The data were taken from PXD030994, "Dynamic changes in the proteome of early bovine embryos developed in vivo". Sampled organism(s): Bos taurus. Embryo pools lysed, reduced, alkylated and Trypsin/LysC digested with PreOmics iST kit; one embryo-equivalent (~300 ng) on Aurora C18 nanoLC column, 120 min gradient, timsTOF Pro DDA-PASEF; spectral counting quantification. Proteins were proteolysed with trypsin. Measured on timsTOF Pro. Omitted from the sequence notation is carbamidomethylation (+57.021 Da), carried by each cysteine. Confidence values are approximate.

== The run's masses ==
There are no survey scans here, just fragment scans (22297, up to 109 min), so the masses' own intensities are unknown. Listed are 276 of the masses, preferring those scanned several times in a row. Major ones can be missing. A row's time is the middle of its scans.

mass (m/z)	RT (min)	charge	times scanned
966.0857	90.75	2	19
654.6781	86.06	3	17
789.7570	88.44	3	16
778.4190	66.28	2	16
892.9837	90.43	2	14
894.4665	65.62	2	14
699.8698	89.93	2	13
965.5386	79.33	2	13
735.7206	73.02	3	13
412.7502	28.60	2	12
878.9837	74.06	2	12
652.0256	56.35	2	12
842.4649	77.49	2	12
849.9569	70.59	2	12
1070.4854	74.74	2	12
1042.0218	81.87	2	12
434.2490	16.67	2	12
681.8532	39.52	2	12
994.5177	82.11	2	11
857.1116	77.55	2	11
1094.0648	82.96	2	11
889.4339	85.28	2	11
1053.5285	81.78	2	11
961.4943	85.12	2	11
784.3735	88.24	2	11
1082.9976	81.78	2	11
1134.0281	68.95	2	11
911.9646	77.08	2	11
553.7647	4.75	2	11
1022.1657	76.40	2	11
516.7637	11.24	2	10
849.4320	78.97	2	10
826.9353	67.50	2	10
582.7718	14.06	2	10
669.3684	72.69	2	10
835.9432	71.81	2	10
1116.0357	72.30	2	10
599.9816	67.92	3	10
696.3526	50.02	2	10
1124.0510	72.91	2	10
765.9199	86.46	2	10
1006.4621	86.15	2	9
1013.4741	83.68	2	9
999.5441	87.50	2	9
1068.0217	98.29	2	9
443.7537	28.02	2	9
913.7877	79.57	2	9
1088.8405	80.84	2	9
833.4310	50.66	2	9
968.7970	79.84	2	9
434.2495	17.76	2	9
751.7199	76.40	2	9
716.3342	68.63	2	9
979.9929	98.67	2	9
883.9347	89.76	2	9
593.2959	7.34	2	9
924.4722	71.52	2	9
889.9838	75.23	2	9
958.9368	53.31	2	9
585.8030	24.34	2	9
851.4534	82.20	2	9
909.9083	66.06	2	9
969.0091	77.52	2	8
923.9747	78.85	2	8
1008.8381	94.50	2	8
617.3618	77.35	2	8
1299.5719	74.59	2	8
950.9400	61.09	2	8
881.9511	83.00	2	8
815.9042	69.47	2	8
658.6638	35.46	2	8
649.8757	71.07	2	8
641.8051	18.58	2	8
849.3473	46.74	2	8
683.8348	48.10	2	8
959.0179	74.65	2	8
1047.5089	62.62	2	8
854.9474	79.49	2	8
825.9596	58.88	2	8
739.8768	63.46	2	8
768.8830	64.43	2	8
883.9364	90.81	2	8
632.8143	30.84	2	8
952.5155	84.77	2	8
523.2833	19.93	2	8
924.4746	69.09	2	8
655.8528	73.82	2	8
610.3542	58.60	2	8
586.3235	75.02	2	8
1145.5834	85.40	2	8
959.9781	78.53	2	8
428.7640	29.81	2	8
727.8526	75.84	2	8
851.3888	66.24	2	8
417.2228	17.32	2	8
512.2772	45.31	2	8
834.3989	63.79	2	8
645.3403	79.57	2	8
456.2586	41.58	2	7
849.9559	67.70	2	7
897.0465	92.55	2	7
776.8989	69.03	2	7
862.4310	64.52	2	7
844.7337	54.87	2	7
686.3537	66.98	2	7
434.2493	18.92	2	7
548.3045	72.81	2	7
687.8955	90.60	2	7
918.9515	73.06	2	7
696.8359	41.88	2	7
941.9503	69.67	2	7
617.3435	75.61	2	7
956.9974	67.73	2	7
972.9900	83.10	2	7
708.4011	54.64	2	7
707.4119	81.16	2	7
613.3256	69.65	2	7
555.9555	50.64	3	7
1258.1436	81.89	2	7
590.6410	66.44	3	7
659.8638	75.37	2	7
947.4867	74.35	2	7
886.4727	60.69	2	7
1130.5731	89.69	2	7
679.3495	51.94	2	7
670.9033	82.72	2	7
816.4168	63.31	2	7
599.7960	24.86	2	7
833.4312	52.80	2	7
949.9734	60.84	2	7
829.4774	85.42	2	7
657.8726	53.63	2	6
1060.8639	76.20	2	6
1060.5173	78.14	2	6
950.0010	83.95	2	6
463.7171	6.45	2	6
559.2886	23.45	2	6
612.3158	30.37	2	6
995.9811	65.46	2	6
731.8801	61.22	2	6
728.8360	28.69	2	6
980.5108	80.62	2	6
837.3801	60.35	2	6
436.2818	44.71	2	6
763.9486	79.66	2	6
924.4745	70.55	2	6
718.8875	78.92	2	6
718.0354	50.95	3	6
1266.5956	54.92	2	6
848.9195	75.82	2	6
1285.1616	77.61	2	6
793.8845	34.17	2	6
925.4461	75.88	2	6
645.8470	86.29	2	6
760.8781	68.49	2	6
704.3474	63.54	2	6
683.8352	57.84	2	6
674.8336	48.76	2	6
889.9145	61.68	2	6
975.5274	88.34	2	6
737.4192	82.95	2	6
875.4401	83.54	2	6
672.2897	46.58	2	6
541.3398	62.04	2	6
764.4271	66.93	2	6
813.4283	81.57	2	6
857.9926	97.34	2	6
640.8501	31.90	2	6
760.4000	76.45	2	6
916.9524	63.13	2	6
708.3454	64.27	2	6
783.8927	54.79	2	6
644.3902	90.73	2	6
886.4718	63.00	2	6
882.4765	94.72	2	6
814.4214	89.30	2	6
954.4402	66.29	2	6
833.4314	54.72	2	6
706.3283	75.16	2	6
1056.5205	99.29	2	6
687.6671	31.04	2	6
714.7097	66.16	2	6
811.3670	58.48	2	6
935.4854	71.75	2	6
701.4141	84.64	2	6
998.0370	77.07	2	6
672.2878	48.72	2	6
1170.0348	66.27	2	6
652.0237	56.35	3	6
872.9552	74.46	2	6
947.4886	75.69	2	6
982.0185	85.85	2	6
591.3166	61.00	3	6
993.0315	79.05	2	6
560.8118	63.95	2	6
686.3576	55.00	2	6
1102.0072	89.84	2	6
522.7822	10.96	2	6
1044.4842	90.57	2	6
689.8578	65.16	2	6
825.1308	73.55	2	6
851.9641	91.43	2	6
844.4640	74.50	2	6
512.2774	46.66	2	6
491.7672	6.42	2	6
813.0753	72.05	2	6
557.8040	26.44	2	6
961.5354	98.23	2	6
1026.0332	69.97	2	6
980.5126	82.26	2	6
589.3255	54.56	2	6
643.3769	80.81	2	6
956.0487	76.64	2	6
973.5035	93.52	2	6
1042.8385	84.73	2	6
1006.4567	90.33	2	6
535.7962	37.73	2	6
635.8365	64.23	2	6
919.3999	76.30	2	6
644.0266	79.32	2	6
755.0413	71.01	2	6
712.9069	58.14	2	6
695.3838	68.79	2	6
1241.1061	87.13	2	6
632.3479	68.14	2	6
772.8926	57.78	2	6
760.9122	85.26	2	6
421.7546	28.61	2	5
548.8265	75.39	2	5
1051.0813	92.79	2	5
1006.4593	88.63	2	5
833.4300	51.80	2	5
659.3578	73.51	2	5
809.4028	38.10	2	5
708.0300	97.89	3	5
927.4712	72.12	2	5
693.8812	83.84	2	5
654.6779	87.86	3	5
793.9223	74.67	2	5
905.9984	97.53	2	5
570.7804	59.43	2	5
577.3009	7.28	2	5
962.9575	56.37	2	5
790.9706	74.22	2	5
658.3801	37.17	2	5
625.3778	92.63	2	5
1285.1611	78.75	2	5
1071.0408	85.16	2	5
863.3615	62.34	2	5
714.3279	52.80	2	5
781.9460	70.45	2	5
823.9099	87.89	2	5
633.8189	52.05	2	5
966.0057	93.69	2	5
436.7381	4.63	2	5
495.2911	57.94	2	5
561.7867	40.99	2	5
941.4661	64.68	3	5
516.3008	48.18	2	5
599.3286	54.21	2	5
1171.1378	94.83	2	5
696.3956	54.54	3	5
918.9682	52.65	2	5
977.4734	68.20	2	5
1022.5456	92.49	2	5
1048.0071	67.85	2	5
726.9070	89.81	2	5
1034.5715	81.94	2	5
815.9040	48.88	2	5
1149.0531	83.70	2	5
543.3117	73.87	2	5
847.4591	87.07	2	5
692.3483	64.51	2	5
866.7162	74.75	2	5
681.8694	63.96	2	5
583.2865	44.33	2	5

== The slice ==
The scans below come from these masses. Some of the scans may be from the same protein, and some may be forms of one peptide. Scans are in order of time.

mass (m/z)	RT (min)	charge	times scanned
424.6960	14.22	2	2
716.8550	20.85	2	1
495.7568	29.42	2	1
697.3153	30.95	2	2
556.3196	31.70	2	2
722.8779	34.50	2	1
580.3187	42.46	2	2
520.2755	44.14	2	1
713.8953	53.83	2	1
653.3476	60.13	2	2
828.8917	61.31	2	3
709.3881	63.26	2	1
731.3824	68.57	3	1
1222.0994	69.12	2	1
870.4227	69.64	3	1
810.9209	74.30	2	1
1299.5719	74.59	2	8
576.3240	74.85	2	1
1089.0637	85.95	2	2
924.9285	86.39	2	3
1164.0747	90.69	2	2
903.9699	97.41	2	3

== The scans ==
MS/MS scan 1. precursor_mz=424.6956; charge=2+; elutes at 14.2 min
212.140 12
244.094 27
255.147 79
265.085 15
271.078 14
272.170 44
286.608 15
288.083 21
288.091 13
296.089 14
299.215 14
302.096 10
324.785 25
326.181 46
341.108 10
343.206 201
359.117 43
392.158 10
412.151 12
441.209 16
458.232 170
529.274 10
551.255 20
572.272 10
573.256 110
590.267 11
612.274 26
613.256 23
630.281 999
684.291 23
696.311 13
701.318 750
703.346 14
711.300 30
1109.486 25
Sequence: FDGAEGPR
Confidence: 0.99
Competing matches: none in contention
Fragment matches:
| m/z | ion |
|---|---|
| 244.09 | internal DGA |
| 255.15 | y2-17 |
| 272.17 | y2 |
| 441.21 | y4-17 |
| 458.23 | y4 |
| 529.27 | y5 |
| 684.29 | y7-17 |
| 701.32 | y7 |

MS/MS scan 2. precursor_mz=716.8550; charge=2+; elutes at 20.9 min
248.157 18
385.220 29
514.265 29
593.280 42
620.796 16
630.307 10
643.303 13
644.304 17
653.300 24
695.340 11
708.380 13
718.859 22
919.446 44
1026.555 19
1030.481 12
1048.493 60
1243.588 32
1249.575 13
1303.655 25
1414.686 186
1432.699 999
Sequence: EYDRLLEEHTK
Confidence: 0.99
Competing matches: none in contention
Fragment matches:
| m/z | ion |
|---|---|
| 248.16 | y2 |
| 385.22 | y3 |
| 514.27 | y4 |
| 593.28 | b9(2+) |
| 643.30 | y5 |
| 919.45 | b7 |
| 1030.48 | b8-18 |
| 1048.49 | b8 |
| 1303.66 | y10 |
| 1432.70 | parent |

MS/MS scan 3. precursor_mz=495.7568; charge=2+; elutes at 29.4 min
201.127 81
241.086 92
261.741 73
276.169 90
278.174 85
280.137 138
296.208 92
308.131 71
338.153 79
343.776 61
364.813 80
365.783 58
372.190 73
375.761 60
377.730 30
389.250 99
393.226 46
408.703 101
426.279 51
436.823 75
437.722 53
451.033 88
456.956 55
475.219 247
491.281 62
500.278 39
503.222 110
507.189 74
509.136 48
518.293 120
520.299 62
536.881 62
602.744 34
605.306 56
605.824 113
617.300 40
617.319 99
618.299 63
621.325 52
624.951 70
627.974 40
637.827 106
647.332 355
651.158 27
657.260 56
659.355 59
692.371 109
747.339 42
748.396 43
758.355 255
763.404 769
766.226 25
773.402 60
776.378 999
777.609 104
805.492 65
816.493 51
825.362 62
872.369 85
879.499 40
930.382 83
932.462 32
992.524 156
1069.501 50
Sequence: TLEEELTR
Confidence: 0.99
Competing matches: none in contention
Fragment matches:
| m/z | ion |
|---|---|
| 276.17 | y2 |
| 389.25 | y3 |
| 500.28 | y4-18 |
| 518.29 | y4 |
| 647.33 | y5 |
| 776.38 | y6 |

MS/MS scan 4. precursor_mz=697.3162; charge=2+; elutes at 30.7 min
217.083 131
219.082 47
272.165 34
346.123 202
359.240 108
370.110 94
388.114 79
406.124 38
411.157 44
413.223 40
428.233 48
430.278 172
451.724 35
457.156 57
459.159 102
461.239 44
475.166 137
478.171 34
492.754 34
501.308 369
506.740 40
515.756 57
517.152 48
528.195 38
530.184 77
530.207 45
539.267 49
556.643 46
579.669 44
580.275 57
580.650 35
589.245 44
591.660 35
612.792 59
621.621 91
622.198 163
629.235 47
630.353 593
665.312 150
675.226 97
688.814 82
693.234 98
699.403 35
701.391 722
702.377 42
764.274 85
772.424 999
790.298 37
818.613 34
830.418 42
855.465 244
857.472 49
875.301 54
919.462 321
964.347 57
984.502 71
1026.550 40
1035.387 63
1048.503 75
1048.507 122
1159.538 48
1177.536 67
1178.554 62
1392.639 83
Sequence: SEEEM[Oxidation]AAEAAALR
Confidence: 0.99
Competing matches: none in contention
Fragment matches:
| m/z | ion |
|---|---|
| 217.08 | b2 |
| 346.12 | b3 |
| 359.24 | y3 |
| 388.11 | internal EEM[Oxidation]-18 |
| 406.12 | internal EEM[Oxidation] |
| 430.28 | y4 |
| 451.72 | y9-17(2+) |
| 457.16 | b4-18 |
| 475.17 | b4 |
| 501.31 | y5 |
| 515.76 | y10-18(2+) |
| 580.28 | y11-18(2+) |
| 622.20 | b5 |
| 629.24 | b6-64 |
| 630.35 | y6 |
| 665.31 | parent-64(2+) |
| 675.23 | b6-18 |
| 688.81 | parent-17(2+) |
| 693.23 | b6 |
| 701.39 | y7 |
| 764.27 | b7 |
| 772.42 | y8 |
| 855.47 | y9-64 |
| 875.30 | b8-18 |
| 919.46 | y9 |
| 964.35 | b9 |
| 984.50 | y10-64 |
| 1035.39 | b10 |
| 1048.51 | y10 |
| 1159.54 | y11-18 |
| 1177.54 | y11 |

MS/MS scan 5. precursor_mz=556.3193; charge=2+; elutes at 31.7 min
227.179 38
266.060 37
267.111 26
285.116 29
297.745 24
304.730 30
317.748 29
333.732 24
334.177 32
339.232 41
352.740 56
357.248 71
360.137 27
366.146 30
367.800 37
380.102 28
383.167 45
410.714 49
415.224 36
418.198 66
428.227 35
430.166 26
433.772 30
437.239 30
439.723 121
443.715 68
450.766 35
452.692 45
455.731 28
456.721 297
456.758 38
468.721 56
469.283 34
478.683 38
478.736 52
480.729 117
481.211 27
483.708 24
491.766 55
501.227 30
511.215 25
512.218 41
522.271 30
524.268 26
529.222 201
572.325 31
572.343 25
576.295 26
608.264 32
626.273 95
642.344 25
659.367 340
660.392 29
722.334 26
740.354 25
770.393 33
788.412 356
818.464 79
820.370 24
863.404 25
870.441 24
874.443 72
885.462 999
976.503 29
Sequence: LLPESSQPLK
Confidence: 0.99
Competing matches: none in contention
Fragment matches:
| m/z | ion |
|---|---|
| 227.18 | b2 |
| 357.25 | y3 |
| 529.22 | internal PESSQ |
| 572.34 | y5 |
| 626.27 | internal PESSQP |
| 642.34 | y6-17 |
| 659.37 | y6 |
| 770.39 | y7-18 |
| 788.41 | y7 |
| 885.46 | y8 |

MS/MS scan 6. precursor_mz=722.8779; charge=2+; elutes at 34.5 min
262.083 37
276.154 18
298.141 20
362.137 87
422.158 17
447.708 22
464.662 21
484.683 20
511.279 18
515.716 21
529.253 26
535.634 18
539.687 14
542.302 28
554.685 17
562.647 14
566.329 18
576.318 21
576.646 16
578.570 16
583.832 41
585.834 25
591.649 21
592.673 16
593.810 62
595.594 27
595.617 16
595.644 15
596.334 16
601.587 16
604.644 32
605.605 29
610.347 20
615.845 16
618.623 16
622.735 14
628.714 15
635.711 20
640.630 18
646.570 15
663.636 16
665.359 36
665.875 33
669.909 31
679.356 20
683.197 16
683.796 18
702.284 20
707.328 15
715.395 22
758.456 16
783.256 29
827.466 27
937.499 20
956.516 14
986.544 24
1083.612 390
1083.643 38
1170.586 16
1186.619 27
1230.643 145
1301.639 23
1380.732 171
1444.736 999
Sequence: DVM[Oxidation]PEVNRVLEK
Confidence: 0.99
Competing matches: none in contention
Fragment matches:
| m/z | ion |
|---|---|
| 276.15 | y2 |
| 298.14 | b3-64 |
| 362.14 | b3 |
| 542.30 | y9(2+) |
| 665.36 | y11(2+) |
| 758.46 | y6 |
| 986.54 | y8 |
| 1083.61 | y9 |
| 1230.64 | y10 |
| 1444.74 | parent |

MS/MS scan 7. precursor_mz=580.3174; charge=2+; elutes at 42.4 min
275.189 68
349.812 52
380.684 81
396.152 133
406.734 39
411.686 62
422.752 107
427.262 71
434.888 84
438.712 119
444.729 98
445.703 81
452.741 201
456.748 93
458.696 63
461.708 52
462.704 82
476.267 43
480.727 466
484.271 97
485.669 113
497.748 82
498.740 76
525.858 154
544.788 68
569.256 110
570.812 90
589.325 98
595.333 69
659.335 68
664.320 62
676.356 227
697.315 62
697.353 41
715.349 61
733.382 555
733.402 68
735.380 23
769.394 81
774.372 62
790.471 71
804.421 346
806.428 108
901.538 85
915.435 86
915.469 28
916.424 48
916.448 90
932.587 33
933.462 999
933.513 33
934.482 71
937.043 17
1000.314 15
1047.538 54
Sequence: LLEAGSSLDVR
Confidence: 0.99
Competing matches: none in contention
Fragment matches:
| m/z | ion |
|---|---|
| 427.26 | b4 |
| 484.27 | b5 |
| 589.33 | y5 |
| 659.34 | y6-17 |
| 676.36 | y6 |
| 733.38 | y7 |
| 804.42 | y8 |
| 915.47 | y9-18 |
| 916.45 | y9-17 |
| 933.46 | y9 |

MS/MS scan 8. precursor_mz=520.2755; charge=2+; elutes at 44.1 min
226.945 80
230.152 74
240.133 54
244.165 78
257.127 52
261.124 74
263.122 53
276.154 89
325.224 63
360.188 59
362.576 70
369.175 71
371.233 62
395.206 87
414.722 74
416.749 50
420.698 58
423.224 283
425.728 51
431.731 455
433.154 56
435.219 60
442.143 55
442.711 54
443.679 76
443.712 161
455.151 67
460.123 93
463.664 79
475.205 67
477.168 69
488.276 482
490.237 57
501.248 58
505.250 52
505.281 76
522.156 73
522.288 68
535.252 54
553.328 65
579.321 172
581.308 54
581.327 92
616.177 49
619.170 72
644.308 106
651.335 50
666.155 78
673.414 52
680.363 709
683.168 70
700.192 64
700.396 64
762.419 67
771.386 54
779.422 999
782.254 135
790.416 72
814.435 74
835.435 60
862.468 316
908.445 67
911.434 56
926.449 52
Sequence: LM[Oxidation]VTGVFEK
Confidence: 0.99
Competing matches: none in contention
Fragment matches:
| m/z | ion |
|---|---|
| 261.12 | b2 |
| 276.15 | y2 |
| 360.19 | b3 |
| 423.22 | y3 |
| 488.28 | parent-64(2+) |
| 522.29 | y4 |
| 553.33 | b6-64 |
| 579.32 | y5 |
| 680.36 | y6 |
| 700.40 | b7-64 |
| 779.42 | y7 |
| 908.45 | y8-18 |
| 926.45 | y8 |

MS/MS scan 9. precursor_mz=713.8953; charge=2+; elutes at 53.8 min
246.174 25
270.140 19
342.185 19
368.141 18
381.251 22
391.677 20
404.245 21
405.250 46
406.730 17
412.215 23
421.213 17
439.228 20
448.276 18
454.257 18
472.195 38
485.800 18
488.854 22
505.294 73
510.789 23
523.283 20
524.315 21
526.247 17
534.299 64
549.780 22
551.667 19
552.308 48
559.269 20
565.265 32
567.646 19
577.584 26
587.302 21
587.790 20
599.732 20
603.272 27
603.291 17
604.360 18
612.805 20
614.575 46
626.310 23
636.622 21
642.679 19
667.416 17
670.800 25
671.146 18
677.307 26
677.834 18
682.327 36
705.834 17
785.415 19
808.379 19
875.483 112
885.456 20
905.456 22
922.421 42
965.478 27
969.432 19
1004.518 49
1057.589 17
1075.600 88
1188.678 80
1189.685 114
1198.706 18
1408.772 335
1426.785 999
Sequence: HTLSIGDVVTGTVK
Confidence: 0.99
Competing matches: none in contention
Fragment matches:
| m/z | ion |
|---|---|
| 404.25 | y4 |
| 412.22 | b8(2+) |
| 421.21 | b4-18 |
| 439.23 | b4 |
| 505.29 | y5 |
| 524.32 | a5 |
| 534.30 | b5-18 |
| 552.31 | b5 |
| 604.36 | y6 |
| 875.48 | y9 |
| 1057.59 | y11-18 |
| 1075.60 | y11 |
| 1188.68 | y12 |
| 1189.69 | y12 iso1 |
| 1426.79 | parent |

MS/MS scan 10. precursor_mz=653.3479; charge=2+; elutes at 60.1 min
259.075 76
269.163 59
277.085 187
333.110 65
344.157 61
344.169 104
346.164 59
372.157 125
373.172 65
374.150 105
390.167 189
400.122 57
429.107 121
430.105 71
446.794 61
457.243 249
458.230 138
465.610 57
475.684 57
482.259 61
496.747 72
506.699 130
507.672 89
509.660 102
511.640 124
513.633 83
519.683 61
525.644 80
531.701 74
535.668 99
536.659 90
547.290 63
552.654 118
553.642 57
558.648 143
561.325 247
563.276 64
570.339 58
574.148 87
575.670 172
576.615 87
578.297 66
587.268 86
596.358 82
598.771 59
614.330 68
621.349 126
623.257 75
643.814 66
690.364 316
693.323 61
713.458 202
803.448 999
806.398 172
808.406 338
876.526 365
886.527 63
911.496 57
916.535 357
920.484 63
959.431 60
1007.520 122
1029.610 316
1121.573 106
Sequence: EM[Oxidation]IILETALEK
Confidence: 0.99
Competing matches: none in contention
Fragment matches:
| m/z | ion |
|---|---|
| 259.08 | b2-18 |
| 277.09 | b2 |
| 372.16 | b3-18 |
| 390.17 | b3 |
| 561.33 | y5 |
| 621.35 | parent-64(2+) |
| 690.36 | y6 |
| 803.45 | y7 |
| 916.54 | y8 |
| 1029.61 | y9 |

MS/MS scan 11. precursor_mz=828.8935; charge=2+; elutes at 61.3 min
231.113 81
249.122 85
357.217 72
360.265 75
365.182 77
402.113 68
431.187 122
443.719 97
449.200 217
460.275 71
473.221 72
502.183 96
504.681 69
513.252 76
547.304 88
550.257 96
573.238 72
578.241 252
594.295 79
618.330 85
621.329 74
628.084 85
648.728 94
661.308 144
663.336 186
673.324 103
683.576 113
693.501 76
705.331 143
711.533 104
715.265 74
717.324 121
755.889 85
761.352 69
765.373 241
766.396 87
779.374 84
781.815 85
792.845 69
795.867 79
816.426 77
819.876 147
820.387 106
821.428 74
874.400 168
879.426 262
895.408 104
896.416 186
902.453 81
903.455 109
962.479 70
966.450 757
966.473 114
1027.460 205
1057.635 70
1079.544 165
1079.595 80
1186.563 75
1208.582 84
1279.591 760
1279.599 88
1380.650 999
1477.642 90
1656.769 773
Sequence: FTAEELSNM[Oxidation]ASELAK
Confidence: 0.99
Competing matches: none in contention
Fragment matches:
| m/z | ion |
|---|---|
| 231.11 | b2-18 |
| 249.12 | b2 |
| 431.19 | b4-18 |
| 449.20 | b4 |
| 460.28 | y4 |
| 547.30 | y5 |
| 578.24 | b5 |
| 618.33 | y6 |
| 673.32 | b6-18 |
| 765.37 | y7 |
| 819.88 | parent-18(2+) |
| 820.39 | parent-17(2+) |
| 874.40 | b8-18 |
| 879.43 | y8 |
| 902.45 | y9-64 |
| 966.45 | y9 |
| 1079.54 | y10 |
| 1208.58 | y11 |
| 1656.77 | parent |

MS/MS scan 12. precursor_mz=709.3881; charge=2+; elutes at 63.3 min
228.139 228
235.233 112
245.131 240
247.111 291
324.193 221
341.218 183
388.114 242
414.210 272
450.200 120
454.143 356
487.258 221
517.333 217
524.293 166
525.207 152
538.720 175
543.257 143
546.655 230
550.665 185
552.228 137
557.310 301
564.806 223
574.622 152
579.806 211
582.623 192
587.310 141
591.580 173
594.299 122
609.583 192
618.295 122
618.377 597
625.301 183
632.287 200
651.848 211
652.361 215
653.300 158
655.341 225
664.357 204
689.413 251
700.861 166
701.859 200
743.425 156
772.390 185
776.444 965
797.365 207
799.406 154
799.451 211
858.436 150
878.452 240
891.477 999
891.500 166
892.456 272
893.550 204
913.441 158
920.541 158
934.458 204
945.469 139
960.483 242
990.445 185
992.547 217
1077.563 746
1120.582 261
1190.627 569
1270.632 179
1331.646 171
Sequence: VQIWDSATGTLVK
Confidence: 0.99
Competing matches: none in contention
Fragment matches:
| m/z | ion |
|---|---|
| 324.19 | b3-17 |
| 341.22 | b3 |
| 517.33 | y5 |
| 543.26 | internal QIWD |
| 587.31 | y11-17(2+) |
| 618.38 | y6 |
| 625.30 | b5-17 |
| 689.41 | y7 |
| 700.86 | parent-17(2+) |
| 776.44 | y8 |
| 891.48 | y9 |
| 1077.56 | y10 |
| 1190.63 | y11 |

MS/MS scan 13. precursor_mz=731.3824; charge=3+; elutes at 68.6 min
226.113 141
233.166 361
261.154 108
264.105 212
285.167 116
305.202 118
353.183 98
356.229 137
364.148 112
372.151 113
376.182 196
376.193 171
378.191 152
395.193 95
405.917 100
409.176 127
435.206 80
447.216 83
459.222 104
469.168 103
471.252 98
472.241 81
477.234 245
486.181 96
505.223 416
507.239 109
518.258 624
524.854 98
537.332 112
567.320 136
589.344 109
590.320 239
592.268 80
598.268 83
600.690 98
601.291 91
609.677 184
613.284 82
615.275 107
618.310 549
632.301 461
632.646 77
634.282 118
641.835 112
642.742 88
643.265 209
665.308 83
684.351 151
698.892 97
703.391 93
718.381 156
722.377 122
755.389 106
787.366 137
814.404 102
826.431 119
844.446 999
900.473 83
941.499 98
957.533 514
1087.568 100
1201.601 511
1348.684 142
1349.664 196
Sequence: unidentified

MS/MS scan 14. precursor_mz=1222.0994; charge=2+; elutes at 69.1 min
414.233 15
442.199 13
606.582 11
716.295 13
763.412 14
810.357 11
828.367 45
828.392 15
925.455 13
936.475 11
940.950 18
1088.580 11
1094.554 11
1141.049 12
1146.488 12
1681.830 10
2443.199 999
Sequence: GPSEASVEAPLETSPEVTVEISSK
Confidence: 0.60
Competing matches: none in contention
Fragment matches:
| m/z | ion |
|---|---|
| 442.20 | b5 |
| 763.41 | y7 |
| 810.36 | b9-18 |
| 828.37 | b9 |
| 1088.58 | y10 |
| 2443.20 | parent |

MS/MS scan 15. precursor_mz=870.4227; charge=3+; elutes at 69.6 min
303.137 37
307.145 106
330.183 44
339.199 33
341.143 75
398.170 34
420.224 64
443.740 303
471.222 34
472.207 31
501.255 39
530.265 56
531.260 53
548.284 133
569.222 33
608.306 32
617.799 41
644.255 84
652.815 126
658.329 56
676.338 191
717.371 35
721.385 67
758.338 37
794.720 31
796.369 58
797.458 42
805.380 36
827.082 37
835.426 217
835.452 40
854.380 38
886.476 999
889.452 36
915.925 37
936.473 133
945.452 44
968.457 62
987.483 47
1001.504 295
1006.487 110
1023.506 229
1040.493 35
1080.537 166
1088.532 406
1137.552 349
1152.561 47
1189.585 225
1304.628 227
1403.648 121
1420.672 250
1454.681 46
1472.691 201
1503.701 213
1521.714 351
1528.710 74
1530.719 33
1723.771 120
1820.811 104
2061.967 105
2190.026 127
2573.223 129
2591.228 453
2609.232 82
Sequence: DIIEHLNTSGGPADTSDPLQQICK
Confidence: 0.99
Competing matches: none in contention
Fragment matches:
| m/z | ion |
|---|---|
| 307.15 | y2 |
| 339.20 | internal PLQ |
| 341.14 | internal GPAD |
| 420.22 | y3 |
| 443.74 | y7(2+) |
| 501.26 | y8(2+) |
| 531.26 | y4-17 |
| 548.28 | y4 |
| 608.31 | b5 |
| 617.80 | b12(2+) |
| 652.82 | y11(2+) |
| 676.34 | y5 |
| 721.39 | b6 |
| 796.37 | b16-17(2+) |
| 835.43 | b7 |
| 886.48 | y7 |
| 936.47 | b8 |
| 1001.50 | y8 |
| 1006.49 | b9-17 |
| 1023.51 | b9 |
| 1080.54 | b10 |
| 1088.53 | y9 |
| 1137.55 | b11 |
| 1189.59 | y10 |
| 1304.63 | y11 |
| 1403.65 | b14-17 |
| 1420.67 | b14 |
| 1454.68 | y13-18 |
| 1472.69 | y13 |
| 1503.70 | b15-18 |
| 1521.71 | b15 |
| 1723.77 | b17 |
| 1820.81 | b18 |
| 2061.97 | b20 |
| 2190.03 | b21 |
| 2609.23 | parent |

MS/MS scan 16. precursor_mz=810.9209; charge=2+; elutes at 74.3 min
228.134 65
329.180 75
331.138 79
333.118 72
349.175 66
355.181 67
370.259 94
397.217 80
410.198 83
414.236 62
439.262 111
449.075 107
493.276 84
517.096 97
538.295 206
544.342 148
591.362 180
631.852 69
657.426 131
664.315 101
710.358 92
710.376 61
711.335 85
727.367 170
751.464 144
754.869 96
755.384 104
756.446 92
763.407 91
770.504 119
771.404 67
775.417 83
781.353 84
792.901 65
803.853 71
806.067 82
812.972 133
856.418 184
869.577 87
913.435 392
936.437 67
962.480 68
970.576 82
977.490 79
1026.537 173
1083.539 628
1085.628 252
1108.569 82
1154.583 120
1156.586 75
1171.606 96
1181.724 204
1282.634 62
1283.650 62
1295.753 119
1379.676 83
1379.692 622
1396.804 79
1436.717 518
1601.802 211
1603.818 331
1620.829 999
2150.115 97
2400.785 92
Sequence: LAGPQAGLGEYLFER
Confidence: 0.99
Competing matches: none in contention
Fragment matches:
| m/z | ion |
|---|---|
| 228.13 | internal GLG |
| 538.30 | b6 |
| 710.36 | y5-17 |
| 727.37 | y5 |
| 856.42 | y6 |
| 913.44 | y7 |
| 1026.54 | y8 |
| 1083.54 | y9 |
| 1154.58 | y10 |
| 1282.63 | y11 |
| 1379.69 | y12 |
| 1436.72 | y13 |
| 1620.83 | parent |

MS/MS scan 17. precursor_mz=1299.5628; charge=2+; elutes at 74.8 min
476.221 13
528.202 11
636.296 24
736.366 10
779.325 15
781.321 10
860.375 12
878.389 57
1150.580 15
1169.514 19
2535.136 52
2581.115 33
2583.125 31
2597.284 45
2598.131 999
Sequence: IM[Oxidation]QSSSEVGYDAM[Dioxidation]LGDFVNMVEK
Confidence: 0.20
Competing matches: IM[Oxidation]QSSSEVGYDAMLGDFVNM[Dioxidation]VEK (0.15)
Fragment matches, assuming the first:
| m/z | ion |
|---|---|
| 476.22 | b4 |
| 779.33 | b7 |
| 860.38 | b8-18 |
| 878.39 | b8 |
| 1169.51 | y21(2+) |
| 2598.13 | parent |

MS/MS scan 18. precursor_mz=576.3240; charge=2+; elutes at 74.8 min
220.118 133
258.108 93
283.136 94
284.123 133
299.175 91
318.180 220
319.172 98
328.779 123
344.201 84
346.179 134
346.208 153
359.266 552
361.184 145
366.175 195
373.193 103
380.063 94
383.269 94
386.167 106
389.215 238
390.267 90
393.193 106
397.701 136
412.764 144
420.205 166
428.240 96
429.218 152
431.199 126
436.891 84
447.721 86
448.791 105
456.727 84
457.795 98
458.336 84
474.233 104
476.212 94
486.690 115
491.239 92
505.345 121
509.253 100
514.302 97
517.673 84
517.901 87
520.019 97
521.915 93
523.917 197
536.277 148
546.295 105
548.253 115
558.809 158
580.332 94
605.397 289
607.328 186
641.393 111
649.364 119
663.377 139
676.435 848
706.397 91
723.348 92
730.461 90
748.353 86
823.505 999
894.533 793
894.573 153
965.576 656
Sequence: GEAAFAFVVLK
Confidence: 0.99
Competing matches: none in contention
Fragment matches:
| m/z | ion |
|---|---|
| 258.11 | b3 |
| 318.18 | internal AFV |
| 346.21 | internal FVV |
| 359.27 | y3 |
| 361.18 | internal AAFA |
| 458.34 | y4 |
| 476.21 | b5 |
| 605.40 | y5 |
| 676.44 | y6 |
| 823.51 | y7 |
| 894.53 | y8 |
| 965.58 | y9 |

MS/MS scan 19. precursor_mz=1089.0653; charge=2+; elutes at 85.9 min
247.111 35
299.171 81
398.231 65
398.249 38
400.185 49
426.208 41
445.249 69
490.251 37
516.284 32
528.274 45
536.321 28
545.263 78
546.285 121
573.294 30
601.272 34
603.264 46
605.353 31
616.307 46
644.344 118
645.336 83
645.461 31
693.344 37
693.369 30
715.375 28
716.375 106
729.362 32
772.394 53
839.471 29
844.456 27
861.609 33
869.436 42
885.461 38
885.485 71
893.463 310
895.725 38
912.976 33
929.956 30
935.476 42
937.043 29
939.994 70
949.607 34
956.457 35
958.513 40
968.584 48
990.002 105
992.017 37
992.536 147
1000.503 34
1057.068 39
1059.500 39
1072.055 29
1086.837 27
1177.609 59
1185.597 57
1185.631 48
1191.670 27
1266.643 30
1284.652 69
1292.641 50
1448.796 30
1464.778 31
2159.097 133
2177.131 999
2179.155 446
Sequence: AQVVM[Oxidation]VAGLDNAVSLFQVDGK
Confidence: 0.99
Competing matches: none in contention
Fragment matches:
| m/z | ion |
|---|---|
| 299.17 | b3 |
| 398.23 | b4 |
| 445.25 | internal VVM[Oxidation]V |
| 528.27 | y5-18 |
| 545.26 | b5 |
| 546.29 | y5 |
| 644.34 | b6 |
| 693.37 | y6 |
| 715.38 | b7 |
| 772.39 | b8 |
| 885.49 | b9 |
| 893.46 | y8 |
| 939.99 | y18(2+) |
| 992.54 | y9 |
| 1000.50 | b10 |
| 1057.07 | parent-64(2+) |
| 1177.61 | y11 |
| 1185.60 | b12 |
| 1266.64 | b13-18 |
| 1284.65 | b13 |
| 1292.64 | y12 |

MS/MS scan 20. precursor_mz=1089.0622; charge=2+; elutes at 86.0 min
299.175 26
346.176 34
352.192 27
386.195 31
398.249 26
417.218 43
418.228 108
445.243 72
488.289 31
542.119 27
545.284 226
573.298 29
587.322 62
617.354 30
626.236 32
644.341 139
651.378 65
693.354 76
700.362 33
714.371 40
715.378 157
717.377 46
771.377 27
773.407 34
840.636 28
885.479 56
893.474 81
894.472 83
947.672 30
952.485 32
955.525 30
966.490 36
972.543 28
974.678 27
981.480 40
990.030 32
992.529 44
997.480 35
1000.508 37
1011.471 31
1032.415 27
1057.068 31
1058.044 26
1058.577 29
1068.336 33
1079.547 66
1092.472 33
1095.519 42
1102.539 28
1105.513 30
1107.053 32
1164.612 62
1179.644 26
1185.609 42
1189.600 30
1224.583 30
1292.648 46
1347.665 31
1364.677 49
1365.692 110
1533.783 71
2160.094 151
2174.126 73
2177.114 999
Same precursor as scan 19 and at about the same time. The peaks in common include scan 19's b7, b9, b10, b12, y6, y8, y9 and y12.
Sequence: AQVVM[Oxidation]VAGLDNAVSLFQVDGK
Confidence: 0.99
Competing matches: none in contention
Fragment matches:
| m/z | ion |
|---|---|
| 299.18 | b3 |
| 346.18 | internal VVM[Oxidation] |
| 417.22 | internal VM[Oxidation]VA |
| 418.23 | y4 |
| 445.24 | internal VVM[Oxidation]V |
| 488.29 | internal LFQV |
| 545.28 | b5 |
| 644.34 | b6 |
| 651.38 | b7-64 |
| 693.35 | y6 |
| 715.38 | b7 |
| 885.48 | b9 |
| 893.47 | y8 |
| 894.47 | y8 iso1 |
| 992.53 | y9 |
| 1000.51 | b10 |
| 1057.07 | parent-64(2+) |
| 1185.61 | b12 |
| 1292.65 | y12 |
| 1533.78 | y15 |
| 2177.11 | parent |

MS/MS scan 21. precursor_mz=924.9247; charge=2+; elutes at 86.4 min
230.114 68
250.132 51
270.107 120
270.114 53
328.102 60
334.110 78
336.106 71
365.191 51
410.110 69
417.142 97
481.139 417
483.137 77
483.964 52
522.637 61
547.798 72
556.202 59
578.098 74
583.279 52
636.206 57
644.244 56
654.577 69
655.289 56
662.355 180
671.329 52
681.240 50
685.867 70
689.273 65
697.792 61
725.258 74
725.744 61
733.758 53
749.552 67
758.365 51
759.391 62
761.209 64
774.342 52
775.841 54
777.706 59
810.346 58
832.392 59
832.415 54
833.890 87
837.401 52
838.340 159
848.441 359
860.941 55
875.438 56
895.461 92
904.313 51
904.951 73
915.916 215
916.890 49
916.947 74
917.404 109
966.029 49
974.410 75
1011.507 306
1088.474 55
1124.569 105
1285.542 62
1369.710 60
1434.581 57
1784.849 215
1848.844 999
Sequence: ADMM[Dioxidation]PFLYWNLM[Oxidation]LR
Confidence: 0.30
Competing matches: ADM[Dioxidation]MPFLYWNLM[Oxidation]LR (0.05)
Fragment matches, assuming the first:
| m/z | ion |
|---|---|
| 481.14 | b4 |
| 662.36 | y5 |
| 725.26 | b6 |
| 810.35 | a7 |
| 838.34 | b7 |
| 848.44 | y6 |
| 915.92 | parent-18(2+) |
| 1011.51 | y7 |
| 1124.57 | y8 |
| 1848.84 | parent |

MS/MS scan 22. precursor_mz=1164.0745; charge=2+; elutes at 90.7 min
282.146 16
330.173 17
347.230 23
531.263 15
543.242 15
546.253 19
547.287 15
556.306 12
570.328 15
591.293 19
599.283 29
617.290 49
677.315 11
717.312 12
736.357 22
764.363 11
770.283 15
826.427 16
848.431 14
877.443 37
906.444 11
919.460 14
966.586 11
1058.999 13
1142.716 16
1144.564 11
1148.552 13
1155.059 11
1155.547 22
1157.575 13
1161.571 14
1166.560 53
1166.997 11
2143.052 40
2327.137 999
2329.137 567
Sequence: SPPYTAFLGNLPYDVTEDSIK
Confidence: 0.99
Competing matches: none in contention
Fragment matches:
| m/z | ion |
|---|---|
| 282.15 | b3 |
| 347.23 | y3 |
| 546.25 | b5 |
| 591.29 | y5 |
| 599.28 | b6-18 |
| 617.29 | b6 |
| 764.36 | b7 |
| 877.44 | b8 |
| 906.44 | y8 |
| 1144.56 | b11-17 |
| 1148.55 | y10-18 |
| 1155.06 | parent-18(2+) |
| 1155.55 | parent-17(2+) |
| 1161.57 | b11 |
| 1166.56 | y10 |
| 2143.05 | y19 |
| 2327.14 | parent |

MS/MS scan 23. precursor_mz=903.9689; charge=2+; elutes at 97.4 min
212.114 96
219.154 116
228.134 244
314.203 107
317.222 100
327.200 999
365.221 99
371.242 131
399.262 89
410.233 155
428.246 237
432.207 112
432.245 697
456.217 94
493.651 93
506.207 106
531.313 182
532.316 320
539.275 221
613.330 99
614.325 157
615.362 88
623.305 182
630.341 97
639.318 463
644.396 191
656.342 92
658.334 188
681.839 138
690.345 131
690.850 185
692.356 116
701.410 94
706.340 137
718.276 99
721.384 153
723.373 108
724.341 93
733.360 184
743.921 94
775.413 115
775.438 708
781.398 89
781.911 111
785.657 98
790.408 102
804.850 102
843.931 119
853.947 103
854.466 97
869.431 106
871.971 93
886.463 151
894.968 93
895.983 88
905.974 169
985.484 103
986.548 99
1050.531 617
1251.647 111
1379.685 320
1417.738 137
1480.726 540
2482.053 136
Sequence: NLVTETVM[Oxidation]QMLVDVAK
Confidence: 0.99
Competing matches: none in contention
Fragment matches:
| m/z | ion |
|---|---|
| 228.13 | b2 |
| 317.22 | y3 |
| 327.20 | b3 |
| 410.23 | b4-18 |
| 428.25 | b4 |
| 432.25 | y4 |
| 506.21 | internal VM[Oxidation]QM |
| 531.31 | y5 |
| 539.28 | b5-18 |
| 630.34 | a6 |
| 644.40 | y6 |
| 658.33 | b6 |
| 681.84 | y12-17(2+) |
| 690.35 | y12(2+) |
| 690.85 | y12(2+) iso1 |
| 775.44 | y7 |
| 781.40 | y14-18(2+) |
| 790.41 | y14(2+) |
| 871.97 | parent-64(2+) |
| 886.46 | y8-17 |
| 894.97 | parent-18(2+) |
| 1050.53 | y9 |
| 1379.69 | y12 |
| 1480.73 | y13 |

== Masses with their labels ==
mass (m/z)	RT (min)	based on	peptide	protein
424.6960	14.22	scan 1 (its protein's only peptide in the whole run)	FDGAEGPR	LARP1 (rests on one peptide)
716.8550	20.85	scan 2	EYDRLLEEHTK	BCAP31
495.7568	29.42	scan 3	TLEEELTR	KIFC1
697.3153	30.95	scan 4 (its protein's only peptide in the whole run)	SEEEM[Oxidation]AAEAAALR	FHIT (rests on one peptide)
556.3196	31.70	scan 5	LLPESSQPLK	TMX1
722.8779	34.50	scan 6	DVM[Oxidation]PEVNRVLEK	GPI
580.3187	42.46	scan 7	LLEAGSSLDVR	ZDHHC13
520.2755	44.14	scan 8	LM[Oxidation]VTGVFEK	NLRP14
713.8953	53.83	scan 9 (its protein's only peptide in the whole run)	HTLSIGDVVTGTVK	PDCD11 (rests on one peptide)
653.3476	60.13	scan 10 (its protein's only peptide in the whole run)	EM[Oxidation]IILETALEK	ATP6V0A4 (rests on one peptide)
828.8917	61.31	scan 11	FTAEELSNM[Oxidation]ASELAK	IQGAP3
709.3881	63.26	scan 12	VQIWDSATGTLVK	UTP4
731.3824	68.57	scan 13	unknown	-
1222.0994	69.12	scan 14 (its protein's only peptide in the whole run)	GPSEASVEAPLETSPEVTVEISSK (uncertain)	MAP7 domain containing 3 (A0AAA9RTL1), if the peptide is right (rests on one peptide)
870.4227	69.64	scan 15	DIIEHLNTSGGPADTSDPLQQICK	NUP62
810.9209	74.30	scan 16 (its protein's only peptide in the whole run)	LAGPQAGLGEYLFER	FTL (rests on one peptide)
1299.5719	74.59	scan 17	IM[Oxidation]QSSSEVGYDAM[Dioxidation]LGDFVNMVEK (only a guess)	HSPD1, if the peptide is right
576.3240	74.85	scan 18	GEAAFAFVVLK	ACSS1
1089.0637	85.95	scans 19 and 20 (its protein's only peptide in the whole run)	AQVVM[Oxidation]VAGLDNAVSLFQVDGK	UTP18 (rests on one peptide)
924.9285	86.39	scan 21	ADMM[Dioxidation]PFLYWNLM[Oxidation]LR (only a guess)	SQOR, if the peptide is right
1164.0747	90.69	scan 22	SPPYTAFLGNLPYDVTEDSIK	EIF4B
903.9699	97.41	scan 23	NLVTETVM[Oxidation]QMLVDVAK	GPI

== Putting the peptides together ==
- Scans 6 and 23: 2 peptides of Glucose-6-phosphate isomerase (GPI, Q3ZBD7). These scans cover residues 58-73 and 117-128 of its 557 residues.